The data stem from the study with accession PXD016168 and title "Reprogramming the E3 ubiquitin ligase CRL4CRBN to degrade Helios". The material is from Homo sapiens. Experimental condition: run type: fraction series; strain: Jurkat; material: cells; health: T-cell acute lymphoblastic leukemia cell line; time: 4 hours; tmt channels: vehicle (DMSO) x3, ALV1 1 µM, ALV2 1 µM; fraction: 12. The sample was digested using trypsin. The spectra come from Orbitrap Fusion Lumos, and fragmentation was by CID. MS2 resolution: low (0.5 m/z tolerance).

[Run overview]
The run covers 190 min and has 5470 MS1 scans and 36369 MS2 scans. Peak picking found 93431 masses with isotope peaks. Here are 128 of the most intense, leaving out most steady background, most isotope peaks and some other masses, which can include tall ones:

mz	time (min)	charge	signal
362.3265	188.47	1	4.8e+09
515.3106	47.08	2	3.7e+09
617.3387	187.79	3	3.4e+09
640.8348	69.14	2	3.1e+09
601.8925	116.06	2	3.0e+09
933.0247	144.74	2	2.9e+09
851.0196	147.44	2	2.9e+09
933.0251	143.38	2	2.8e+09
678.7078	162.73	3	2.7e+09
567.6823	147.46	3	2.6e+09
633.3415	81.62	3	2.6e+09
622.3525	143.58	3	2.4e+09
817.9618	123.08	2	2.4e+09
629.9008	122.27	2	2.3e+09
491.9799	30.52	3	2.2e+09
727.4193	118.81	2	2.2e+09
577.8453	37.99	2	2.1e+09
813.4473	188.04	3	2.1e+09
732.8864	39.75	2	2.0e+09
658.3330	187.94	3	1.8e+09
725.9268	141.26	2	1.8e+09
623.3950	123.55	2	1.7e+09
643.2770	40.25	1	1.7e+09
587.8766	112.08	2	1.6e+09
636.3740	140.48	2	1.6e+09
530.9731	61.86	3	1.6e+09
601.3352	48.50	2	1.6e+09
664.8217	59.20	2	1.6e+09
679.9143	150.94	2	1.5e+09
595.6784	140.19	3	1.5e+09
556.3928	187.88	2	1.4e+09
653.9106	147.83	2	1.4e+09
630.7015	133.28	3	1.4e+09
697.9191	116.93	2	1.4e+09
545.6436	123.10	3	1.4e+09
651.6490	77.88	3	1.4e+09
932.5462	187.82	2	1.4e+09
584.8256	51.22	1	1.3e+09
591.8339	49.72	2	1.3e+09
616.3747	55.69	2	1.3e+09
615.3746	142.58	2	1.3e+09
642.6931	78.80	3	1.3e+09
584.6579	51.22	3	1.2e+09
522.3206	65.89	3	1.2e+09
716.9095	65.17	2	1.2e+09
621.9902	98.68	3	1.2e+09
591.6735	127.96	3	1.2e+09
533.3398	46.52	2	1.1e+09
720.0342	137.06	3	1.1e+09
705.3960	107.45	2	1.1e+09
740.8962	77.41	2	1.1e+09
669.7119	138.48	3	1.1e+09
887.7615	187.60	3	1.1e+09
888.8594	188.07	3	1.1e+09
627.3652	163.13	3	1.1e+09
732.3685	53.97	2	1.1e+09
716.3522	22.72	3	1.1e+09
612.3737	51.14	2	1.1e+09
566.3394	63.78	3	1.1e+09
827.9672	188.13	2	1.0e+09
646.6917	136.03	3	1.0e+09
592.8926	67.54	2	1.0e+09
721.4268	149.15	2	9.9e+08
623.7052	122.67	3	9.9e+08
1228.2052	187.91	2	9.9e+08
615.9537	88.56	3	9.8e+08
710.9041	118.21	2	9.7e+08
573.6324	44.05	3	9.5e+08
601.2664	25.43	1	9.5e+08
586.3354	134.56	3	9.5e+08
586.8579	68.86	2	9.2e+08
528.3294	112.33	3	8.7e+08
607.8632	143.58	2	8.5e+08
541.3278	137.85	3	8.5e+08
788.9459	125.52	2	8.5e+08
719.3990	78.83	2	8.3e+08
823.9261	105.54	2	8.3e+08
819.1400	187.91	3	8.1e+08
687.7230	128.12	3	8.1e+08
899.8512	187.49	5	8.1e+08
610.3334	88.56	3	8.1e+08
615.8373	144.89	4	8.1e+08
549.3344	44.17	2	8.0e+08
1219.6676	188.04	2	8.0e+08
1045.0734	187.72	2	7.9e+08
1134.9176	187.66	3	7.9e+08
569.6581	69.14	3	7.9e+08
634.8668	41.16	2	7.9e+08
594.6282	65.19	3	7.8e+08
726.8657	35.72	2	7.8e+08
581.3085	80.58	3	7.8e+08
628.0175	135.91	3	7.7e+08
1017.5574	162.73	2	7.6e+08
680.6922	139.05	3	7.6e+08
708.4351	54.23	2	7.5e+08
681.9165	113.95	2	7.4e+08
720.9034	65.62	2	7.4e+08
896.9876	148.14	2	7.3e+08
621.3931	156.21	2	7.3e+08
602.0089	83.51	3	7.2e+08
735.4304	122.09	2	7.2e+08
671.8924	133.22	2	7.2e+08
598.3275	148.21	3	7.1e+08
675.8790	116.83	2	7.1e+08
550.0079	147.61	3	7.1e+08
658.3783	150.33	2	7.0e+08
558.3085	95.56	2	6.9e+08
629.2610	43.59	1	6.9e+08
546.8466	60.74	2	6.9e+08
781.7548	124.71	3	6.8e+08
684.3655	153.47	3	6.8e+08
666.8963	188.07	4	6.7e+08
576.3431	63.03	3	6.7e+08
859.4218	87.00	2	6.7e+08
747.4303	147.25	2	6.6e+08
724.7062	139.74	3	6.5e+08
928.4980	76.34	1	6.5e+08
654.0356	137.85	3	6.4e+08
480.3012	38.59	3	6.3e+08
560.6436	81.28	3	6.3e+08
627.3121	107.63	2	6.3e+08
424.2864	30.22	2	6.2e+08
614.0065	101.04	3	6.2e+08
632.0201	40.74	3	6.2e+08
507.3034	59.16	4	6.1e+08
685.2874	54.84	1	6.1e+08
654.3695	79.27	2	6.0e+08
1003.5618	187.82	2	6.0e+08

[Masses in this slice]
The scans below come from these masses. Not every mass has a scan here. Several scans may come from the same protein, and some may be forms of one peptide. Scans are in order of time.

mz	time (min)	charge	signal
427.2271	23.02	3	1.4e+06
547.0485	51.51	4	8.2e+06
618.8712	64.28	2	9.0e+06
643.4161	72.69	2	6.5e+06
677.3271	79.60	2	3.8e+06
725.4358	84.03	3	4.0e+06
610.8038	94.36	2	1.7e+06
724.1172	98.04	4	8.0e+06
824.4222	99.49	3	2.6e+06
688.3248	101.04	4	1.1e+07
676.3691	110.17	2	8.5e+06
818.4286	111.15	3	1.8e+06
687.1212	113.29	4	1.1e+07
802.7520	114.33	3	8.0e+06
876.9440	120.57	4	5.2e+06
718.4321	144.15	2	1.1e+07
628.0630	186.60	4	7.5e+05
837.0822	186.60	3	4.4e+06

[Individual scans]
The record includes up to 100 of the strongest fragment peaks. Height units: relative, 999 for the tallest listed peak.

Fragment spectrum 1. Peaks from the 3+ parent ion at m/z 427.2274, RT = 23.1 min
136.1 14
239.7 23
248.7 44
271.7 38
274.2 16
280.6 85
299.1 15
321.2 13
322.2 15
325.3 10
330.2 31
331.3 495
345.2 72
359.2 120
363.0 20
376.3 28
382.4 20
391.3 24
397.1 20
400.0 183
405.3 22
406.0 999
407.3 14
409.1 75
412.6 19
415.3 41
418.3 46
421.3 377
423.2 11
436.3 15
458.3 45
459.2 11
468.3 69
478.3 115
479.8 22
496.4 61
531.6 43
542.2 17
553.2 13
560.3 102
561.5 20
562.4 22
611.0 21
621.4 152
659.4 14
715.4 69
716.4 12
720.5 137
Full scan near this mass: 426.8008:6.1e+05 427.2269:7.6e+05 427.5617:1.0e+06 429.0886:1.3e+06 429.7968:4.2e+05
Assignments: 560.3: y4+, 280.6: y4++, 659.4: y5+, 330.2: y5++, 468.3: y7++, 345.2: b1+, 458.3: b2+, 621.4: b3+, 720.5: b4+, 479.8: b6++, 271.7: y4-H2O++, 421.3: precursor-H2O+++, 459.2: b2+ isotope
First choice: [TMT6plex]-DLYVHTM[Oxidation]R - very strong
From: Integrator complex subunit 8 (INTS8, Q75QN2)

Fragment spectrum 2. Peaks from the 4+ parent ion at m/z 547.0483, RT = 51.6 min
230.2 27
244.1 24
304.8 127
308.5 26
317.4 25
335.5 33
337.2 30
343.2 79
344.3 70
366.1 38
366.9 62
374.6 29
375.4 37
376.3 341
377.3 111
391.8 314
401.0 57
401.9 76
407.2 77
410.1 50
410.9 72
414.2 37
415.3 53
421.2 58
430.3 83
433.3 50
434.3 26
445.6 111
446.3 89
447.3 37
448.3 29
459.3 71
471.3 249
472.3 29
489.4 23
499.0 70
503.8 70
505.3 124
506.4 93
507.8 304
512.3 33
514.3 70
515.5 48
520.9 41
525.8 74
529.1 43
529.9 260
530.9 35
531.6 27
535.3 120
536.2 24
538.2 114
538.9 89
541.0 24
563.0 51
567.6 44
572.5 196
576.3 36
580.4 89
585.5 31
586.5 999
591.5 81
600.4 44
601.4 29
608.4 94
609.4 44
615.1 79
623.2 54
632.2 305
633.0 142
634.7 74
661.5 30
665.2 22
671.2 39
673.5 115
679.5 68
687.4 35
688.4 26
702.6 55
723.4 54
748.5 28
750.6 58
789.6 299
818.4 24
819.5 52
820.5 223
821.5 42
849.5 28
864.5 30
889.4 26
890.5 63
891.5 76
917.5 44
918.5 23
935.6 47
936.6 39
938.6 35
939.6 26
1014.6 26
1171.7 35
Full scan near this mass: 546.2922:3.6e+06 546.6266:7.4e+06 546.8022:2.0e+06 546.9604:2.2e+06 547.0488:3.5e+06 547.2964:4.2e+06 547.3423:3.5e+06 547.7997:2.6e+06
Assignments: 343.2: y3+, 414.2: y4+, 471.3: y5+, 608.4: y6+, 304.8: y6++, 723.4: y7+, 820.5: y8+, 917.5: y9+, 1014.6: y10+, 507.8: y10++, 580.4: b3+, 391.8: b5++, 529.9: b7++, 1171.7: b8+, 586.5: b8++, 789.6: b12++, 572.5: b13+++, 591.5: b14+++ or y6-NH3+, 472.3: y5+ isotope, 609.4: y6+ isotope, 821.5: y8+ isotope, 918.5: y9+ isotope
First choice: [TMT6plex]-RPPSDLYLPPPDHGAPAR - very strong
From: Nuclear receptor corepressor 2 (NCOR2, Q9Y618)

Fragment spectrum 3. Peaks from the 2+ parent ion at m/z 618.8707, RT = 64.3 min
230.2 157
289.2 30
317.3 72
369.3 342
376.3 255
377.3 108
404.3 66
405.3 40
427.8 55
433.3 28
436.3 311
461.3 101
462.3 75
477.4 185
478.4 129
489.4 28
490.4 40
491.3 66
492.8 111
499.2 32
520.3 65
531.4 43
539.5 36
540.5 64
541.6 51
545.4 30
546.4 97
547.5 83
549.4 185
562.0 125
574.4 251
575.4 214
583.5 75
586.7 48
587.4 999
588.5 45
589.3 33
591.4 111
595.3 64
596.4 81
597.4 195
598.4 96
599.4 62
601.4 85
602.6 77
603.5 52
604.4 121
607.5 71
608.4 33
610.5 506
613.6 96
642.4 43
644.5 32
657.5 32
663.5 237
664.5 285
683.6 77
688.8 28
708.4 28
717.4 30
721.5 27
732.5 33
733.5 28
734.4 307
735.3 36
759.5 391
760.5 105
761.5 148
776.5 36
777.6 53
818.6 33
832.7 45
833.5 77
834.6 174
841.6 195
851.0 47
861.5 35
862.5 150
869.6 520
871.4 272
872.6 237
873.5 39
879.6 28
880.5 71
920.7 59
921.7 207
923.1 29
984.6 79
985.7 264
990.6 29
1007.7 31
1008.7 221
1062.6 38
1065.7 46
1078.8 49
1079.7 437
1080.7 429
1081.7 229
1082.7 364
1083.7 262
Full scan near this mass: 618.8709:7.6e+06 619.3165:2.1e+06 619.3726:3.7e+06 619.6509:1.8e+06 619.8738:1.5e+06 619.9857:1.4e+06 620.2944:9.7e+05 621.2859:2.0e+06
Assignments: 477.4: y2+, 663.5: y3+, 776.5: y4+, 920.7: y6+, 317.3: b1+, 404.3: b2+, 461.3: b3+, 574.4: b4+, 861.5: b6+, 289.2: a1+, 433.3: a3+, 376.3: y1+ or a2+
First choice: [TMT6plex]-SSGIWTK[TMT6plex] - strong
From: E3 ubiquitin-protein ligase makorin-3 (MKRN3, Q13064)

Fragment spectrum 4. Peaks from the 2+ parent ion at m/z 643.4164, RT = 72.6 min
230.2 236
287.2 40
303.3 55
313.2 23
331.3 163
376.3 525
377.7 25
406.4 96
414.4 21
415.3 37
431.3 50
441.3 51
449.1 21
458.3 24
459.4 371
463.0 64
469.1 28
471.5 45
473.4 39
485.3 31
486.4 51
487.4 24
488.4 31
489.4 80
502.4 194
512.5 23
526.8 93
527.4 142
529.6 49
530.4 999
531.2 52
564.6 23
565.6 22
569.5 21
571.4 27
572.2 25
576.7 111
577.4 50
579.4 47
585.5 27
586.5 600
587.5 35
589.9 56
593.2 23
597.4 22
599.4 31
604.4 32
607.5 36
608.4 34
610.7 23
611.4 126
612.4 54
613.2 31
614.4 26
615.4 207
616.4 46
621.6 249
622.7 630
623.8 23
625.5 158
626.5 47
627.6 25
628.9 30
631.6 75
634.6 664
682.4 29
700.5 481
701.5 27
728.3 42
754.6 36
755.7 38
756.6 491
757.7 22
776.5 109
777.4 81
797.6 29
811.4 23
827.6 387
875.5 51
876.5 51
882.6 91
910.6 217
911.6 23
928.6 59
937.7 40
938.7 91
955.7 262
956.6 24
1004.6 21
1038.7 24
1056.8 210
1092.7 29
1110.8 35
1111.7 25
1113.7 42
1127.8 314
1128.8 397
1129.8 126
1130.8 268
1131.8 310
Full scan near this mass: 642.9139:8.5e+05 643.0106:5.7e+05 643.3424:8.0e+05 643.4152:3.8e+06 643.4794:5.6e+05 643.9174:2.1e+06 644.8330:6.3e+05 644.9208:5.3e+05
Assignments: 376.3: y1+, 489.4: y2+, 586.5: y3+, 756.6: y5+, 827.6: y6+, 955.7: y7+, 331.3: b1+, 459.4: b2+, 530.4: b3+, 700.5: b5+, 797.6: b6+, 910.6: b7+, 938.7: y7-NH3+, 441.3: b2-H2O+, 625.5: b4-H2O+, 682.4: b5-H2O+, 303.3: a1+, 431.3: a2+, 502.4: a3+, 615.4: a4+, 882.6: a7+, 634.6: precursor-H2O++, 587.5: y3+ isotope, 701.5: b5+ isotope, 757.7: y5+ isotope, 911.6: b7+ isotope, 956.6: y7+ isotope
First choice: [TMT6plex]-TQALGPLK[TMT6plex] - very strong
From: Nuclear receptor corepressor 2 (NCOR2, Q9Y618)

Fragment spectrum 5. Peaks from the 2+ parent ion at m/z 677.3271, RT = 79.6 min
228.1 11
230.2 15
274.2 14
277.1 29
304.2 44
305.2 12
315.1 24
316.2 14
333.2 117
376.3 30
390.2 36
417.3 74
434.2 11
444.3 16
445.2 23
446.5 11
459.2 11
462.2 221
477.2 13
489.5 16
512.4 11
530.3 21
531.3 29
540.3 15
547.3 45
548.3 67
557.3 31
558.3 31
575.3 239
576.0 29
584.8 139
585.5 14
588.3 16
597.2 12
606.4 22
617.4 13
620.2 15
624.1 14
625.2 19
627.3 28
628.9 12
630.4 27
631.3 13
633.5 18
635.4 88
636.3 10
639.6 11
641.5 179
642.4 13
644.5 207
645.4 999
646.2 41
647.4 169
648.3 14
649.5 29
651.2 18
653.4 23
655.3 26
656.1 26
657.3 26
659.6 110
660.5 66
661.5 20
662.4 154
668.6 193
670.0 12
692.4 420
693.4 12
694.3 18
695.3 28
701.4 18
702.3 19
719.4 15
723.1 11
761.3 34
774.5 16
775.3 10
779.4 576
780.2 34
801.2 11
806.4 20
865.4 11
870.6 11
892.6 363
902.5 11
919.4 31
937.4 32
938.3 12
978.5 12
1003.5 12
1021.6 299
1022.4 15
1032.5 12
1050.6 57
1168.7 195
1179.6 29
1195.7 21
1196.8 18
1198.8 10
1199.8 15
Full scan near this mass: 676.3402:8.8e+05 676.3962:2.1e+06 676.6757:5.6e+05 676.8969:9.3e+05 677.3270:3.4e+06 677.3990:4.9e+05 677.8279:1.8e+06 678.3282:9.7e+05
Assignments: none made
First choice: no confident match

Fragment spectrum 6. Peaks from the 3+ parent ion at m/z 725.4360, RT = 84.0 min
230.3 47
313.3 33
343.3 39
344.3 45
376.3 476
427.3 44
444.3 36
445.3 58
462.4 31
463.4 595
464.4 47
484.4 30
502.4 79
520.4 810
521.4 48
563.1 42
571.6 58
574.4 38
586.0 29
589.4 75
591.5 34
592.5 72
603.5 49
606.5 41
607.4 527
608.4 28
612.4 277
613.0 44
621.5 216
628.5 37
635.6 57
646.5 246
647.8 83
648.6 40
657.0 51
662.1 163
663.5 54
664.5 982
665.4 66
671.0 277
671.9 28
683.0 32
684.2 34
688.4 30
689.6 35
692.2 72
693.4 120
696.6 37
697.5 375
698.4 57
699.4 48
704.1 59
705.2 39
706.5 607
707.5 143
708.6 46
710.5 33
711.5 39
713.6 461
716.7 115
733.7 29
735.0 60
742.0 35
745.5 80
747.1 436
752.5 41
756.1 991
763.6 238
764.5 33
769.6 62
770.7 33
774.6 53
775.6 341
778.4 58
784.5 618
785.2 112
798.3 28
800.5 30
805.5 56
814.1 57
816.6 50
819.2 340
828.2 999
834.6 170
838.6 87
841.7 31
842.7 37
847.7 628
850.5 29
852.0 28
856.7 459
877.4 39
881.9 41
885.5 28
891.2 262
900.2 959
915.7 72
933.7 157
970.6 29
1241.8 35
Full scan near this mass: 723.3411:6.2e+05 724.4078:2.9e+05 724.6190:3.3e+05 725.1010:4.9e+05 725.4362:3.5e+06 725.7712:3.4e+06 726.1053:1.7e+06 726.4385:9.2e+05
Assignments: 376.3: y1+, 463.4: y2+, 520.4: y3+, 607.4: y4+, 664.5: y5+, 763.6: y6+, 834.6: y7+, 933.7: y8+, 842.7: b6+, 1241.8: b10+, 621.5: b10++, 671.0: b11++, 706.5: b12++, 756.1: b13++, 784.5: b14++, 828.2: b15++, 856.7: b16++, 900.2: b17++, 445.3: y2-H2O+, 502.4: y3-H2O+, 589.4: y4-H2O+, 646.5: y5-H2O+, 745.5: y6-H2O+, 816.6: y7-H2O+, 711.5: b5-H2O+, 662.1: b11-H2O++, 697.5: b12-H2O++, 747.1: b13-H2O++, 775.6: b14-H2O++, 819.2: b15-H2O++, 847.7: b16-H2O++, 891.2: b17-H2O++, 612.4: b4-H2O+ or b10-H2O++, 464.4: y2+ isotope, 608.4: y4+ isotope, 665.4: y5+ isotope, 764.5: y6+ isotope
First choice: SQGK[TMT6plex]VLQATVVAVGSGSK[TMT6plex] - very strong
From: 10 kDa heat shock protein, mitochondrial (HSPE1, P61604)

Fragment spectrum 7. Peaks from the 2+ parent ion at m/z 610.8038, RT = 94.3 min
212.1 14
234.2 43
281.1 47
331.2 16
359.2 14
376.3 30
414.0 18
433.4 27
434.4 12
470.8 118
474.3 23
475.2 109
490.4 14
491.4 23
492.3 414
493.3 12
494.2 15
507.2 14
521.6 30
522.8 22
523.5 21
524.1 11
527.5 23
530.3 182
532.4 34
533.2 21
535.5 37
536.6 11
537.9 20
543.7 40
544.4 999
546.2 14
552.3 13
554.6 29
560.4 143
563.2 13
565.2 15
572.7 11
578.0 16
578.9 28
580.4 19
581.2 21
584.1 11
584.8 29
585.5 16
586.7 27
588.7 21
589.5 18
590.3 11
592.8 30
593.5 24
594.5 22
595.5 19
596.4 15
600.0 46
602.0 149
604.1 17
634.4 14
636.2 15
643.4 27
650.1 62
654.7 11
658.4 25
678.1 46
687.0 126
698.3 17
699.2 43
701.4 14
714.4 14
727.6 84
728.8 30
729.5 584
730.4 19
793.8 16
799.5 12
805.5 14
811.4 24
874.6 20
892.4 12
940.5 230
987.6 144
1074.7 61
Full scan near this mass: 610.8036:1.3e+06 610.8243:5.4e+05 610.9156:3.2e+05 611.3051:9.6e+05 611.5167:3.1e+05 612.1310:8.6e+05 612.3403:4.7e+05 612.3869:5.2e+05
Assignments: 281.1: y2+, 492.3: y4+, 658.4: b4+, 729.5: b5+, 940.5: b7+, 474.3: y4-H2O+, 475.2: y4-NH3+, 602.0: precursor-H2O++, 493.3: y4+ isotope, 730.4: b5+ isotope
First choice: [TMT6plex]-LAEDAPNFD - very strong
From: Eukaryotic translation initiation factor 4 gamma 2 (EIF4G2, P78344)

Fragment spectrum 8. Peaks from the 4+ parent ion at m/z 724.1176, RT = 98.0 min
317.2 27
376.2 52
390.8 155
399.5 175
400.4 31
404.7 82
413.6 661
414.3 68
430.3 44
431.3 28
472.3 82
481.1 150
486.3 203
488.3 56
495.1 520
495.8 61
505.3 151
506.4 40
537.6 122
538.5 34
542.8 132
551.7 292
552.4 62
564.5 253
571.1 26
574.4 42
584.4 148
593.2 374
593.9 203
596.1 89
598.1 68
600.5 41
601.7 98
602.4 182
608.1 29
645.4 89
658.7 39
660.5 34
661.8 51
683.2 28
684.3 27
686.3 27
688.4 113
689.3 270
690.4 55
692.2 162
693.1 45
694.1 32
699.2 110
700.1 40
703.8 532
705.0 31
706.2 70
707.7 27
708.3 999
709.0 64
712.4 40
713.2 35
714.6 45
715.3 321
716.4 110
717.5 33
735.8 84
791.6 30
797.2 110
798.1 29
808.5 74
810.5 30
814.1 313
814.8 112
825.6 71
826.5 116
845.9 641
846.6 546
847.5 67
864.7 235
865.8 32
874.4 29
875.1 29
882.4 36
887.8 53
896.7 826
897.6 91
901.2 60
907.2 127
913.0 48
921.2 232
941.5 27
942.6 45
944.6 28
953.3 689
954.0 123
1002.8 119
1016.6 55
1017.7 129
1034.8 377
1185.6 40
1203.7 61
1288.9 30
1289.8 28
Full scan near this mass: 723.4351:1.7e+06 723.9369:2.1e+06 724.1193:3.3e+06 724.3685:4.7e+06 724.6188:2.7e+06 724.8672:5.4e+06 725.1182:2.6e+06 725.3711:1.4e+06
Assignments: 505.3: y5+, 537.6: y8++, 845.9: y13++, 564.5: y13+++, 896.7: y14++, 953.3: y15++, 1034.8: y16++, 735.8: y17+++, 574.4: b3+, 689.3: b4+, 826.5: b5+, 413.6: b5++, 495.1: b6++, 551.7: b7++, 1203.7: b8+, 907.2: b20+++, 808.5: b5-H2O+, 1185.6: b8-H2O+, 602.4: b8++ or y6-NH3+, 797.2: b16+++ or y12++, 506.4: y5+ isotope, 690.4: b4+ isotope
First choice: [TMT6plex]-IC[Carbamidomethyl]AN[Deamidated]HYITPMM[Oxidation]ELK[TMT6plex]PNAGSDR - weak; alternatively [TMT6plex]-IC[Carbamidomethyl]AN[Deamidated]HYITPM[Oxidation]MELK[TMT6plex]PNAGSDR - weak
Too few site-determining ions to place the modification firmly.
From: Ran-specific GTPase-activating protein (RANBP1, P43487)

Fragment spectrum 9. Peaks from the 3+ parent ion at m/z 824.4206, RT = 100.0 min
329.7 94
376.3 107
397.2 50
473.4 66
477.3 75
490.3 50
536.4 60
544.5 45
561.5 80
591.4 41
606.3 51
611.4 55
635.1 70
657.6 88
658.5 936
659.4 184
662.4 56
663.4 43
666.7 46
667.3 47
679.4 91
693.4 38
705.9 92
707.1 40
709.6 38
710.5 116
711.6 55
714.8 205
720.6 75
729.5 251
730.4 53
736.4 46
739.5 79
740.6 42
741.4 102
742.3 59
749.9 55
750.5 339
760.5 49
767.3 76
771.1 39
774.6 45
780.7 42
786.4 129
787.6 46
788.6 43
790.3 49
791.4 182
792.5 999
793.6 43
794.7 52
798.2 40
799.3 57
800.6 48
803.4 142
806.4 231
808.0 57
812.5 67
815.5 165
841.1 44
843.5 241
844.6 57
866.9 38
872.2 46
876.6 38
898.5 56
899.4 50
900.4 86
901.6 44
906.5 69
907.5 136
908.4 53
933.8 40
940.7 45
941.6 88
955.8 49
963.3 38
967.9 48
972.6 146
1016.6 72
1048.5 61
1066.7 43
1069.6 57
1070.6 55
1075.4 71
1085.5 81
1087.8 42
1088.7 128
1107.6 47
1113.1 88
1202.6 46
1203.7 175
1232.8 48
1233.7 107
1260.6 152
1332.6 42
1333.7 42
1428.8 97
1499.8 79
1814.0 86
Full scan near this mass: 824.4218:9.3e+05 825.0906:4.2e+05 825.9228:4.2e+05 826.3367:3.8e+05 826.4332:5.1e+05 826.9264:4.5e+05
Assignments: none made
First choice: unknown

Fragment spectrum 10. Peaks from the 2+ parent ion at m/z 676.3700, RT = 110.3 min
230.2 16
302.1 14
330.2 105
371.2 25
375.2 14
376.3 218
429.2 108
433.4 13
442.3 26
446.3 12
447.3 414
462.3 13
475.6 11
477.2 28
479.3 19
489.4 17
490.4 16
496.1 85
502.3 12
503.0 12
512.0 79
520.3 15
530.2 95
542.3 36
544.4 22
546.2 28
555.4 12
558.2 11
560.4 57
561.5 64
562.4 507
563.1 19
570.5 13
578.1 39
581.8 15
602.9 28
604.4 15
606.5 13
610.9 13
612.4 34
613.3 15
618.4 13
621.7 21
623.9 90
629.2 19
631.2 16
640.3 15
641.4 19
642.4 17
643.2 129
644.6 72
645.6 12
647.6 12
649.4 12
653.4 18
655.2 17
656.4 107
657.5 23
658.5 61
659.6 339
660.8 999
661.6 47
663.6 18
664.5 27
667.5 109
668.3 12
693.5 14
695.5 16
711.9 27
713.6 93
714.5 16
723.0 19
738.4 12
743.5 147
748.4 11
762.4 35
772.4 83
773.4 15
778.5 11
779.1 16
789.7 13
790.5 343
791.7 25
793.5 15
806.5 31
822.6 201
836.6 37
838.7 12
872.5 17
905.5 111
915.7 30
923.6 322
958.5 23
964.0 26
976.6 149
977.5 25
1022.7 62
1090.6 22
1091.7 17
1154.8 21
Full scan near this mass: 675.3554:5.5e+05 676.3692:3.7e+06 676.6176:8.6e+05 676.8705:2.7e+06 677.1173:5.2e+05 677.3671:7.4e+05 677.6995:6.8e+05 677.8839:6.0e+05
Assignments: 376.3: y1+, 447.3: y2+, 562.4: y3+, 822.6: y5+, 923.6: y6+, 1022.7: y7+, 512.0: y7++, 561.5: y8++, 330.2: b3+, 429.2: b4+, 530.2: b5+, 790.5: b7+, 905.5: b8+, 976.6: b9+, 544.4: y3-H2O+, 658.5: y4-NH3+, 772.4: b7-H2O+, 958.5: b9-H2O+, 762.4: a7+, 667.5: precursor-H2O++, 773.4: b7-H2O+ isotope, 791.7: b7+ isotope, 977.5: b9+ isotope
First choice: DDVVTFIDAK[TMT6plex] - very strong
From: THO complex subunit 3 (THOC3, Q96J01)

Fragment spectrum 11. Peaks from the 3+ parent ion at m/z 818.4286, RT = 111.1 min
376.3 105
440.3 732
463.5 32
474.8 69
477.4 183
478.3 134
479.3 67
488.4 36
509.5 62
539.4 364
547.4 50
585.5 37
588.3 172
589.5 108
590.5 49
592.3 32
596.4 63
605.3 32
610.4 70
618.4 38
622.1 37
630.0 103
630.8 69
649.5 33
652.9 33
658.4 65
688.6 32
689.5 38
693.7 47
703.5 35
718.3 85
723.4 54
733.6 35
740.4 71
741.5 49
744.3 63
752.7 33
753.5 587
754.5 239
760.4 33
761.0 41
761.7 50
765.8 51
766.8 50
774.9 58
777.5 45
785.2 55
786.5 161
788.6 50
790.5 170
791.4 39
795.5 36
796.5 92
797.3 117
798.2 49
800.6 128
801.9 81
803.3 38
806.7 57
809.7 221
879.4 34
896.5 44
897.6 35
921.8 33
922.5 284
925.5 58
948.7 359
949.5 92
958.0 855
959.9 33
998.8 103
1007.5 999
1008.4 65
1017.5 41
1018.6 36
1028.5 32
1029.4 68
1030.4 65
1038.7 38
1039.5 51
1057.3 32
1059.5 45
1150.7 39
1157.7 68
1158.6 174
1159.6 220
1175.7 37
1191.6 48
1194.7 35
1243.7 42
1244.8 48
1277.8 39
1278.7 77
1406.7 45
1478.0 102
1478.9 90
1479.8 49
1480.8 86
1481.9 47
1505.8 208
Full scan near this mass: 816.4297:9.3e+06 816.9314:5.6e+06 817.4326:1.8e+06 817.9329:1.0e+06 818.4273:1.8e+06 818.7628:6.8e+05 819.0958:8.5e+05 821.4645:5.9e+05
Assignments: 440.3: y4+, 539.4: y5+, 610.4: y6+, 723.4: y7+, 948.7: y9+, 1175.7: y11+, 588.3: y11++, 547.4: b3+, 618.4: b4+, 1191.6: b9+, 1278.7: b10+, 1505.8: b12+, 753.5: b12++, 801.9: b13++, 922.5: b15++, 958.0: b16++, 1007.5: b17++, 1158.6: y11-NH3+, 998.8: b17-H2O++, 949.5: y9+ isotope
First choice: [TMT6plex]-M[Oxidation]VAADNQDTSNLPQLAVPAPR - very strong
From: Ankyrin repeat and KH domain-containing protein 1 (ANKHD1, Q8IWZ3)

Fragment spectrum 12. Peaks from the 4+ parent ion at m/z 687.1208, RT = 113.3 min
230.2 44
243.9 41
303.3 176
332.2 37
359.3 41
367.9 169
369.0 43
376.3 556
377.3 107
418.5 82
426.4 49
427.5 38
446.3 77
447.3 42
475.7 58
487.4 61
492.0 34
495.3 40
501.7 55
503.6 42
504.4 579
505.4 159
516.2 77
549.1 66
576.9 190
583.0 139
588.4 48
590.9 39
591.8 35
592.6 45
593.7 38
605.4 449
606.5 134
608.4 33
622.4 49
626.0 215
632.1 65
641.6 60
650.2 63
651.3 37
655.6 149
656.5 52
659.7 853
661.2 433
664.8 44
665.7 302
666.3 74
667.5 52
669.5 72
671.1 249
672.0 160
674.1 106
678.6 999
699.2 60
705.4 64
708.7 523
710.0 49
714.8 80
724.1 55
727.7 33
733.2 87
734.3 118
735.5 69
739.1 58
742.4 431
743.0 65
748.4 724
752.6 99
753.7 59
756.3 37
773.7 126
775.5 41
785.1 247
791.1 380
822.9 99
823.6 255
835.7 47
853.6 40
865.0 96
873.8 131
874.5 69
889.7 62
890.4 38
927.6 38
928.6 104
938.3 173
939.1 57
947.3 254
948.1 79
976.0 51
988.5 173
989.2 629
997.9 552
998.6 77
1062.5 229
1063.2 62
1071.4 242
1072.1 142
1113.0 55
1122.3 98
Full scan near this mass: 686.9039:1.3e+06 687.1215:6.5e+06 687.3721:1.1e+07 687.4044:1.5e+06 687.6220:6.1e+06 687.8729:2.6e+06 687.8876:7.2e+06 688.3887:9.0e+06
Assignments: 376.3: y1+, 504.4: y2+, 605.4: y3+, 303.3: y3++, 752.6: y4+, 853.6: y5+, 495.3: b2+, 608.4: b3+, 655.6: b9++, 724.1: b10++, 773.7: b11++, 822.9: b12++, 873.8: b13++, 583.0: b13+++, 947.3: b14++, 997.9: b15++, 665.7: b15+++, 1071.4: b16++, 748.4: b17+++, 714.8: b10-H2O++ or b16+++, 377.3: y1+ isotope, 505.4: y2+ isotope, 606.5: y3+ isotope, 753.7: y4+ isotope
First choice: [TMT6plex]-QHLENVTEEHVVTFTFTQK[TMT6plex] - very strong
From: E3 ubiquitin-protein ligase UBR2 (UBR2, Q8IWV8)

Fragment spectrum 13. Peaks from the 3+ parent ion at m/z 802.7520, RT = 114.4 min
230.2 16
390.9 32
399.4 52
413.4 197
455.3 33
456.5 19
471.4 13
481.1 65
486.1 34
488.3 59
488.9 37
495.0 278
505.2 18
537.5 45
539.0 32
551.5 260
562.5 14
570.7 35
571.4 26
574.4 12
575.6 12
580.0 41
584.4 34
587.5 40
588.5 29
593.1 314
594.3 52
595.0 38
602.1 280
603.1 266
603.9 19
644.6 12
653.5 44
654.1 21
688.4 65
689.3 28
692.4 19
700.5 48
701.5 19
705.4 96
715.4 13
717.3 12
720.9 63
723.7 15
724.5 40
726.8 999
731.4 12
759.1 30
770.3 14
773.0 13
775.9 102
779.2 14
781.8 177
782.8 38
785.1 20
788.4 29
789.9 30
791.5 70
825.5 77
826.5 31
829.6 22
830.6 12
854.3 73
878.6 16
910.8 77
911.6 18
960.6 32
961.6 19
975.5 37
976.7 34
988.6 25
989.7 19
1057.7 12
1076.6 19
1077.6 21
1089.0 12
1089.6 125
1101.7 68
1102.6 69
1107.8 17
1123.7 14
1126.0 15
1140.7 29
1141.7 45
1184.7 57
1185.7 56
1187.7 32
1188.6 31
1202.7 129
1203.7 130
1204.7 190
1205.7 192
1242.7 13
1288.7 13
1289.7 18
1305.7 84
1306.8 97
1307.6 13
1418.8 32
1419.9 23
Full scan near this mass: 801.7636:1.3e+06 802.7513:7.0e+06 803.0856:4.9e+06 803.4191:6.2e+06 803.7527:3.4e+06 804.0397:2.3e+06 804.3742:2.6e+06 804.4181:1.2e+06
Assignments: 587.5: y3+, 700.5: y4+, 829.6: y5+, 960.6: y6+, 1204.7: y8+, 1305.7: y9+, 653.5: y9++, 1418.8: y10+, 791.5: y11++, 688.4: b4+, 825.5: b5+, 413.4: b5++, 988.6: b6+, 495.0: b6++, 1101.7: b7+, 551.5: b7++, 1202.7: b8+, 602.1: b8++, 726.8: b14+++, 1187.7: y8-NH3+, 1184.7: b8-H2O+, 593.1: b8-H2O++, 689.3: b4+ isotope, 701.5: y4+ isotope, 826.5: b5+ isotope, 830.6: y5+ isotope, 961.6: y6+ isotope, 989.7: b6+ isotope, 1419.9: y10+ isotope
First choice: [TMT6plex]-IC[Carbamidomethyl]ANHYITPM[Oxidation]MELK[TMT6plex]PN - weak; alternatively [TMT6plex]-IC[Carbamidomethyl]ANHYITPMM[Oxidation]ELK[TMT6plex]PN - very weak
Too few site-determining ions to place the modification firmly.
From: Ran-specific GTPase-activating protein (RANBP1, P43487)

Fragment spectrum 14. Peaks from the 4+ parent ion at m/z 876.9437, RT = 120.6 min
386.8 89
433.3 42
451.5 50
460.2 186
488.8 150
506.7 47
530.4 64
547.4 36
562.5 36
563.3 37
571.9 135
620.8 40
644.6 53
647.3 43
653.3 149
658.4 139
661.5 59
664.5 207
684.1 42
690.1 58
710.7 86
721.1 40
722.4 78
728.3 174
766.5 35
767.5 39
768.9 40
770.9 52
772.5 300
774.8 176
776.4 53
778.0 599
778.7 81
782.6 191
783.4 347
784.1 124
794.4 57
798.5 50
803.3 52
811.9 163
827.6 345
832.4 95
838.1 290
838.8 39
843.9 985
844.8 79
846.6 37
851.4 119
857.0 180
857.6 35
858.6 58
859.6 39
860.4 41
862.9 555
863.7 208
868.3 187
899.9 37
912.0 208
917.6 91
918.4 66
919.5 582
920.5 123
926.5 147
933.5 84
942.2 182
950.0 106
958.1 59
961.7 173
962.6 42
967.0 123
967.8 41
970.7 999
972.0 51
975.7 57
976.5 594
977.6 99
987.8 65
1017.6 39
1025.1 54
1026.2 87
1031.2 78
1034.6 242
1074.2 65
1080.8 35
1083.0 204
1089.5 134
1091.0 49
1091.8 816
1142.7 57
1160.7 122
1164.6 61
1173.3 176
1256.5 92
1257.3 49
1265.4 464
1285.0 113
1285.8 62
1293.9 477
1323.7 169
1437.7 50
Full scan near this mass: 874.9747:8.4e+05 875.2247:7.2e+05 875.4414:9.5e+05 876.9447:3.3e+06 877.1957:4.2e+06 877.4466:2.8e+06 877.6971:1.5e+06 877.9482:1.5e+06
Assignments: 433.3: y2+, 547.4: y3+, 661.5: y4+, 798.5: y5+, 664.5: y10++, 778.0: y12++, 827.6: y13++, 942.2: y15++, 970.7: y16++, 1034.6: y17++, 1091.8: y18++, 728.3: y18+++, 1173.3: y19++, 782.6: y19+++, 1265.4: y21++, 843.9: y21+++, 1293.9: y22++, 862.9: y22+++, 912.0: y23+++, 950.0: y24+++, 658.4: b4+, 772.5: b5+, 919.5: b6+, 976.5: b7+, 1160.7: b9+, 1323.7: b10+, 1437.7: b11+, 783.4: b12++, 926.5: b15++, 1089.5: b18++, 961.7: y16-H2O++, 1142.7: b9-H2O+, 917.6: b15-H2O++, 967.0: b16-H2O++, 920.5: b6+ isotope, 977.6: b7+ isotope
First choice: [TMT6plex]-DANQNFGPSYNQGQTVNLSLDLTHNNGK[TMT6plex] - very strong
From: Rho GTPase-activating protein 12 (ARHGAP12, Q8IWW6)

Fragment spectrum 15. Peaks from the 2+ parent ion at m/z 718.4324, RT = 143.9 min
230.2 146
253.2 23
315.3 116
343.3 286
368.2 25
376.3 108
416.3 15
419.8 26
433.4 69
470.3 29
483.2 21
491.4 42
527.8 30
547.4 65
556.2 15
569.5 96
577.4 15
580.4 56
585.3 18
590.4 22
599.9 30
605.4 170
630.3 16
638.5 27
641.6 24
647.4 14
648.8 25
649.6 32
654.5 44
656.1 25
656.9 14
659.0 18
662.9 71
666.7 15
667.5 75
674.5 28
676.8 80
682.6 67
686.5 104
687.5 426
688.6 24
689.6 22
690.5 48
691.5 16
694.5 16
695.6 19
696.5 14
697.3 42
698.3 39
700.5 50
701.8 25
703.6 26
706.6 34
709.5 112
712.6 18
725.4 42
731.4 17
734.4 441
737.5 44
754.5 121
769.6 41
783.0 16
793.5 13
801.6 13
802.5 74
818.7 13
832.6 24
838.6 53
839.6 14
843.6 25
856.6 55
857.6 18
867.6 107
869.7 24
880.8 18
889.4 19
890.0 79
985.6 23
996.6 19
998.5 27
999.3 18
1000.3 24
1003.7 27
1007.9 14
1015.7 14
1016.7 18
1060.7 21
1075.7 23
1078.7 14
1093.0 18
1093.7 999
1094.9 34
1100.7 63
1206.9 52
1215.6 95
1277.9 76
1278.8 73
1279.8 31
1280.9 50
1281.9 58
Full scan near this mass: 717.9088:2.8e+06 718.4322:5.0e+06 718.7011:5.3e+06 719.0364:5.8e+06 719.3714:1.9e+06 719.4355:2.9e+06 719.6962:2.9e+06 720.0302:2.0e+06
Assignments: 376.3: y1+, 433.4: y2+, 580.4: y3+, 667.5: y4+, 754.5: y5+, 867.6: y6+, 1093.7: y8+, 547.4: y8++, 343.3: b1+, 569.5: b3+, 682.6: b4+, 769.6: b5+, 856.6: b6+, 1003.7: b7+, 1060.7: b8+, 737.5: y5-NH3+, 1075.7: y8-H2O+, 838.6: b6-H2O+, 985.6: b7-H2O+, 315.3: a1+, 654.5: a4+, 709.5: precursor-H2O++, 839.6: b6-H2O+ isotope, 857.6: b6+ isotope, 1094.9: y8+ isotope
First choice: [TMT6plex]-LPELSSFGK[TMT6plex] - very strong
From: Rho GTPase-activating protein 12 (ARHGAP12, Q8IWW6)

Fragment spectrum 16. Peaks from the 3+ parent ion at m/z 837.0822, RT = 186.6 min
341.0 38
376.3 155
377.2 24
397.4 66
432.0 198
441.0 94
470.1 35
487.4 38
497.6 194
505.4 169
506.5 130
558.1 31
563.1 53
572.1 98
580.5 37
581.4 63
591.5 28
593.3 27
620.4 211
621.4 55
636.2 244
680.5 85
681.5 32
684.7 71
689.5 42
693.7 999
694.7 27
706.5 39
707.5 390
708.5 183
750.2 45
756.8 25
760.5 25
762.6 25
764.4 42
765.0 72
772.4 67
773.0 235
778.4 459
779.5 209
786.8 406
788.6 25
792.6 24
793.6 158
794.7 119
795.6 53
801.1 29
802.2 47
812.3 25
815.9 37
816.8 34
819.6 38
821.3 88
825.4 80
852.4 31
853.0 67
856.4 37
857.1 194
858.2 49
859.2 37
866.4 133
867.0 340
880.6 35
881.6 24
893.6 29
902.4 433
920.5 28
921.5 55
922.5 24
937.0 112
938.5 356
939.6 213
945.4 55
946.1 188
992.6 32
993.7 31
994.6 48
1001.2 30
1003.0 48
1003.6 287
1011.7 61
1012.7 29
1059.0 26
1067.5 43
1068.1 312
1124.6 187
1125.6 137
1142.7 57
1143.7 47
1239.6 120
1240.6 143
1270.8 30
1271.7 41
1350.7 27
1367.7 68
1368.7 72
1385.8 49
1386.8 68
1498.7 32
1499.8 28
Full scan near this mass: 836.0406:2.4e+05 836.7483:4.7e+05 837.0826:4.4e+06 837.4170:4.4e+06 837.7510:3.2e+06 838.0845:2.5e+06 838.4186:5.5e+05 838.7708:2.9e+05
Assignments: 376.3: y1+, 505.4: y2+, 620.4: y3+, 707.5: y4+, 778.4: y5+, 938.5: y6+, 1124.6: y7+, 1239.6: y8+, 1367.7: y9+, 1498.7: y10+, 581.4: b3+, 680.5: b4+, 793.6: b5+, 880.6: b6+, 441.0: b6++, 1011.7: b7+, 1142.7: b8+, 572.1: b8++, 1270.8: b9+, 636.2: b9++, 1385.8: b10+, 693.7: b10++, 786.8: b11++, 866.4: b12++, 902.4: b13++, 487.4: y2-H2O+, 760.5: y5-H2O+, 920.5: y6-H2O+, 921.5: y6-NH3+, 377.2: y1+ isotope, 621.4: y3+ isotope, 681.5: b4+ isotope, 708.5: y4+ isotope, 779.5: y5+ isotope, 881.6: b6+ isotope, 922.5: y6-NH3+ isotope, 939.6: y6+ isotope, 1012.7: b7+ isotope, 1125.6: y7+ isotope, 1143.7: b8+ isotope, 1499.8: y10+ isotope
First choice: [TMT6plex]-LTHVISMMQDWC[Carbamidomethyl]ASDEK[TMT6plex] - very strong
From: E3 ubiquitin-protein ligase UBR2 (UBR2, Q8IWV8)

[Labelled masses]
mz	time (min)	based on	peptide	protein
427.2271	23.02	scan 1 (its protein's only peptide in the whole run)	[TMT6plex]-DLYVHTM[Oxidation]R	INTS8 (rests on one peptide)
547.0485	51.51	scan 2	[TMT6plex]-RPPSDLYLPPPDHGAPAR	NCOR2
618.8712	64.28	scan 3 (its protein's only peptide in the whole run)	[TMT6plex]-SSGIWTK[TMT6plex]	MKRN3 (rests on one peptide)
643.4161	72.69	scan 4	[TMT6plex]-TQALGPLK[TMT6plex]	NCOR2
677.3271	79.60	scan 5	unassigned	-
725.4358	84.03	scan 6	SQGK[TMT6plex]VLQATVVAVGSGSK[TMT6plex]	HSPE1
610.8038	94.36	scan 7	[TMT6plex]-LAEDAPNFD	EIF4G2
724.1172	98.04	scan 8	[TMT6plex]-IC[Carbamidomethyl]AN[Deamidated]HYITPMM[Oxidation]ELK[TMT6plex]PNAGSDR (site uncertain)	RANBP1
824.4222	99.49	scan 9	unassigned	-
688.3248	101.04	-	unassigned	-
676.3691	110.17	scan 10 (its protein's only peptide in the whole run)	DDVVTFIDAK[TMT6plex]	THOC3 (rests on one peptide)
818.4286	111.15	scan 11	[TMT6plex]-M[Oxidation]VAADNQDTSNLPQLAVPAPR	ANKHD1
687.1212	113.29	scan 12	[TMT6plex]-QHLENVTEEHVVTFTFTQK[TMT6plex]	UBR2
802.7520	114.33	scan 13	[TMT6plex]-IC[Carbamidomethyl]ANHYITPM[Oxidation]MELK[TMT6plex]PN (site uncertain)	RANBP1
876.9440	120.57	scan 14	[TMT6plex]-DANQNFGPSYNQGQTVNLSLDLTHNNGK[TMT6plex]	ARHGAP12
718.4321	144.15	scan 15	[TMT6plex]-LPELSSFGK[TMT6plex]	ARHGAP12
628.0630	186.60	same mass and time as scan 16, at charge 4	[TMT6plex]-LTHVISMMQDWC[Carbamidomethyl]ASDEK[TMT6plex]	UBR2
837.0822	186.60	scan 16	[TMT6plex]-LTHVISMMQDWC[Carbamidomethyl]ASDEK[TMT6plex]	UBR2

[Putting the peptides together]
- Scans 2 and 4: 2 peptides of Nuclear receptor corepressor 2 (NCOR2, Q9Y618). These scans cover residues 1399-1406 and 2175-2192 of its 2514 residues.
- Scans 8 and 13: 2 peptides of Ran-specific GTPase-activating protein (RANBP1, P43487). These scans cover residues 98-118 of its 201 residues.
- Scans 12 and 16: 2 peptides of E3 ubiquitin-protein ligase UBR2 (UBR2, Q8IWV8). These scans cover residues 544-560 and 937-955 of its 1755 residues.
- Scans 14 and 15: 2 peptides of Rho GTPase-activating protein 12 (ARHGAP12, Q8IWW6). These scans cover residues 110-118 and 131-158 of its 846 residues.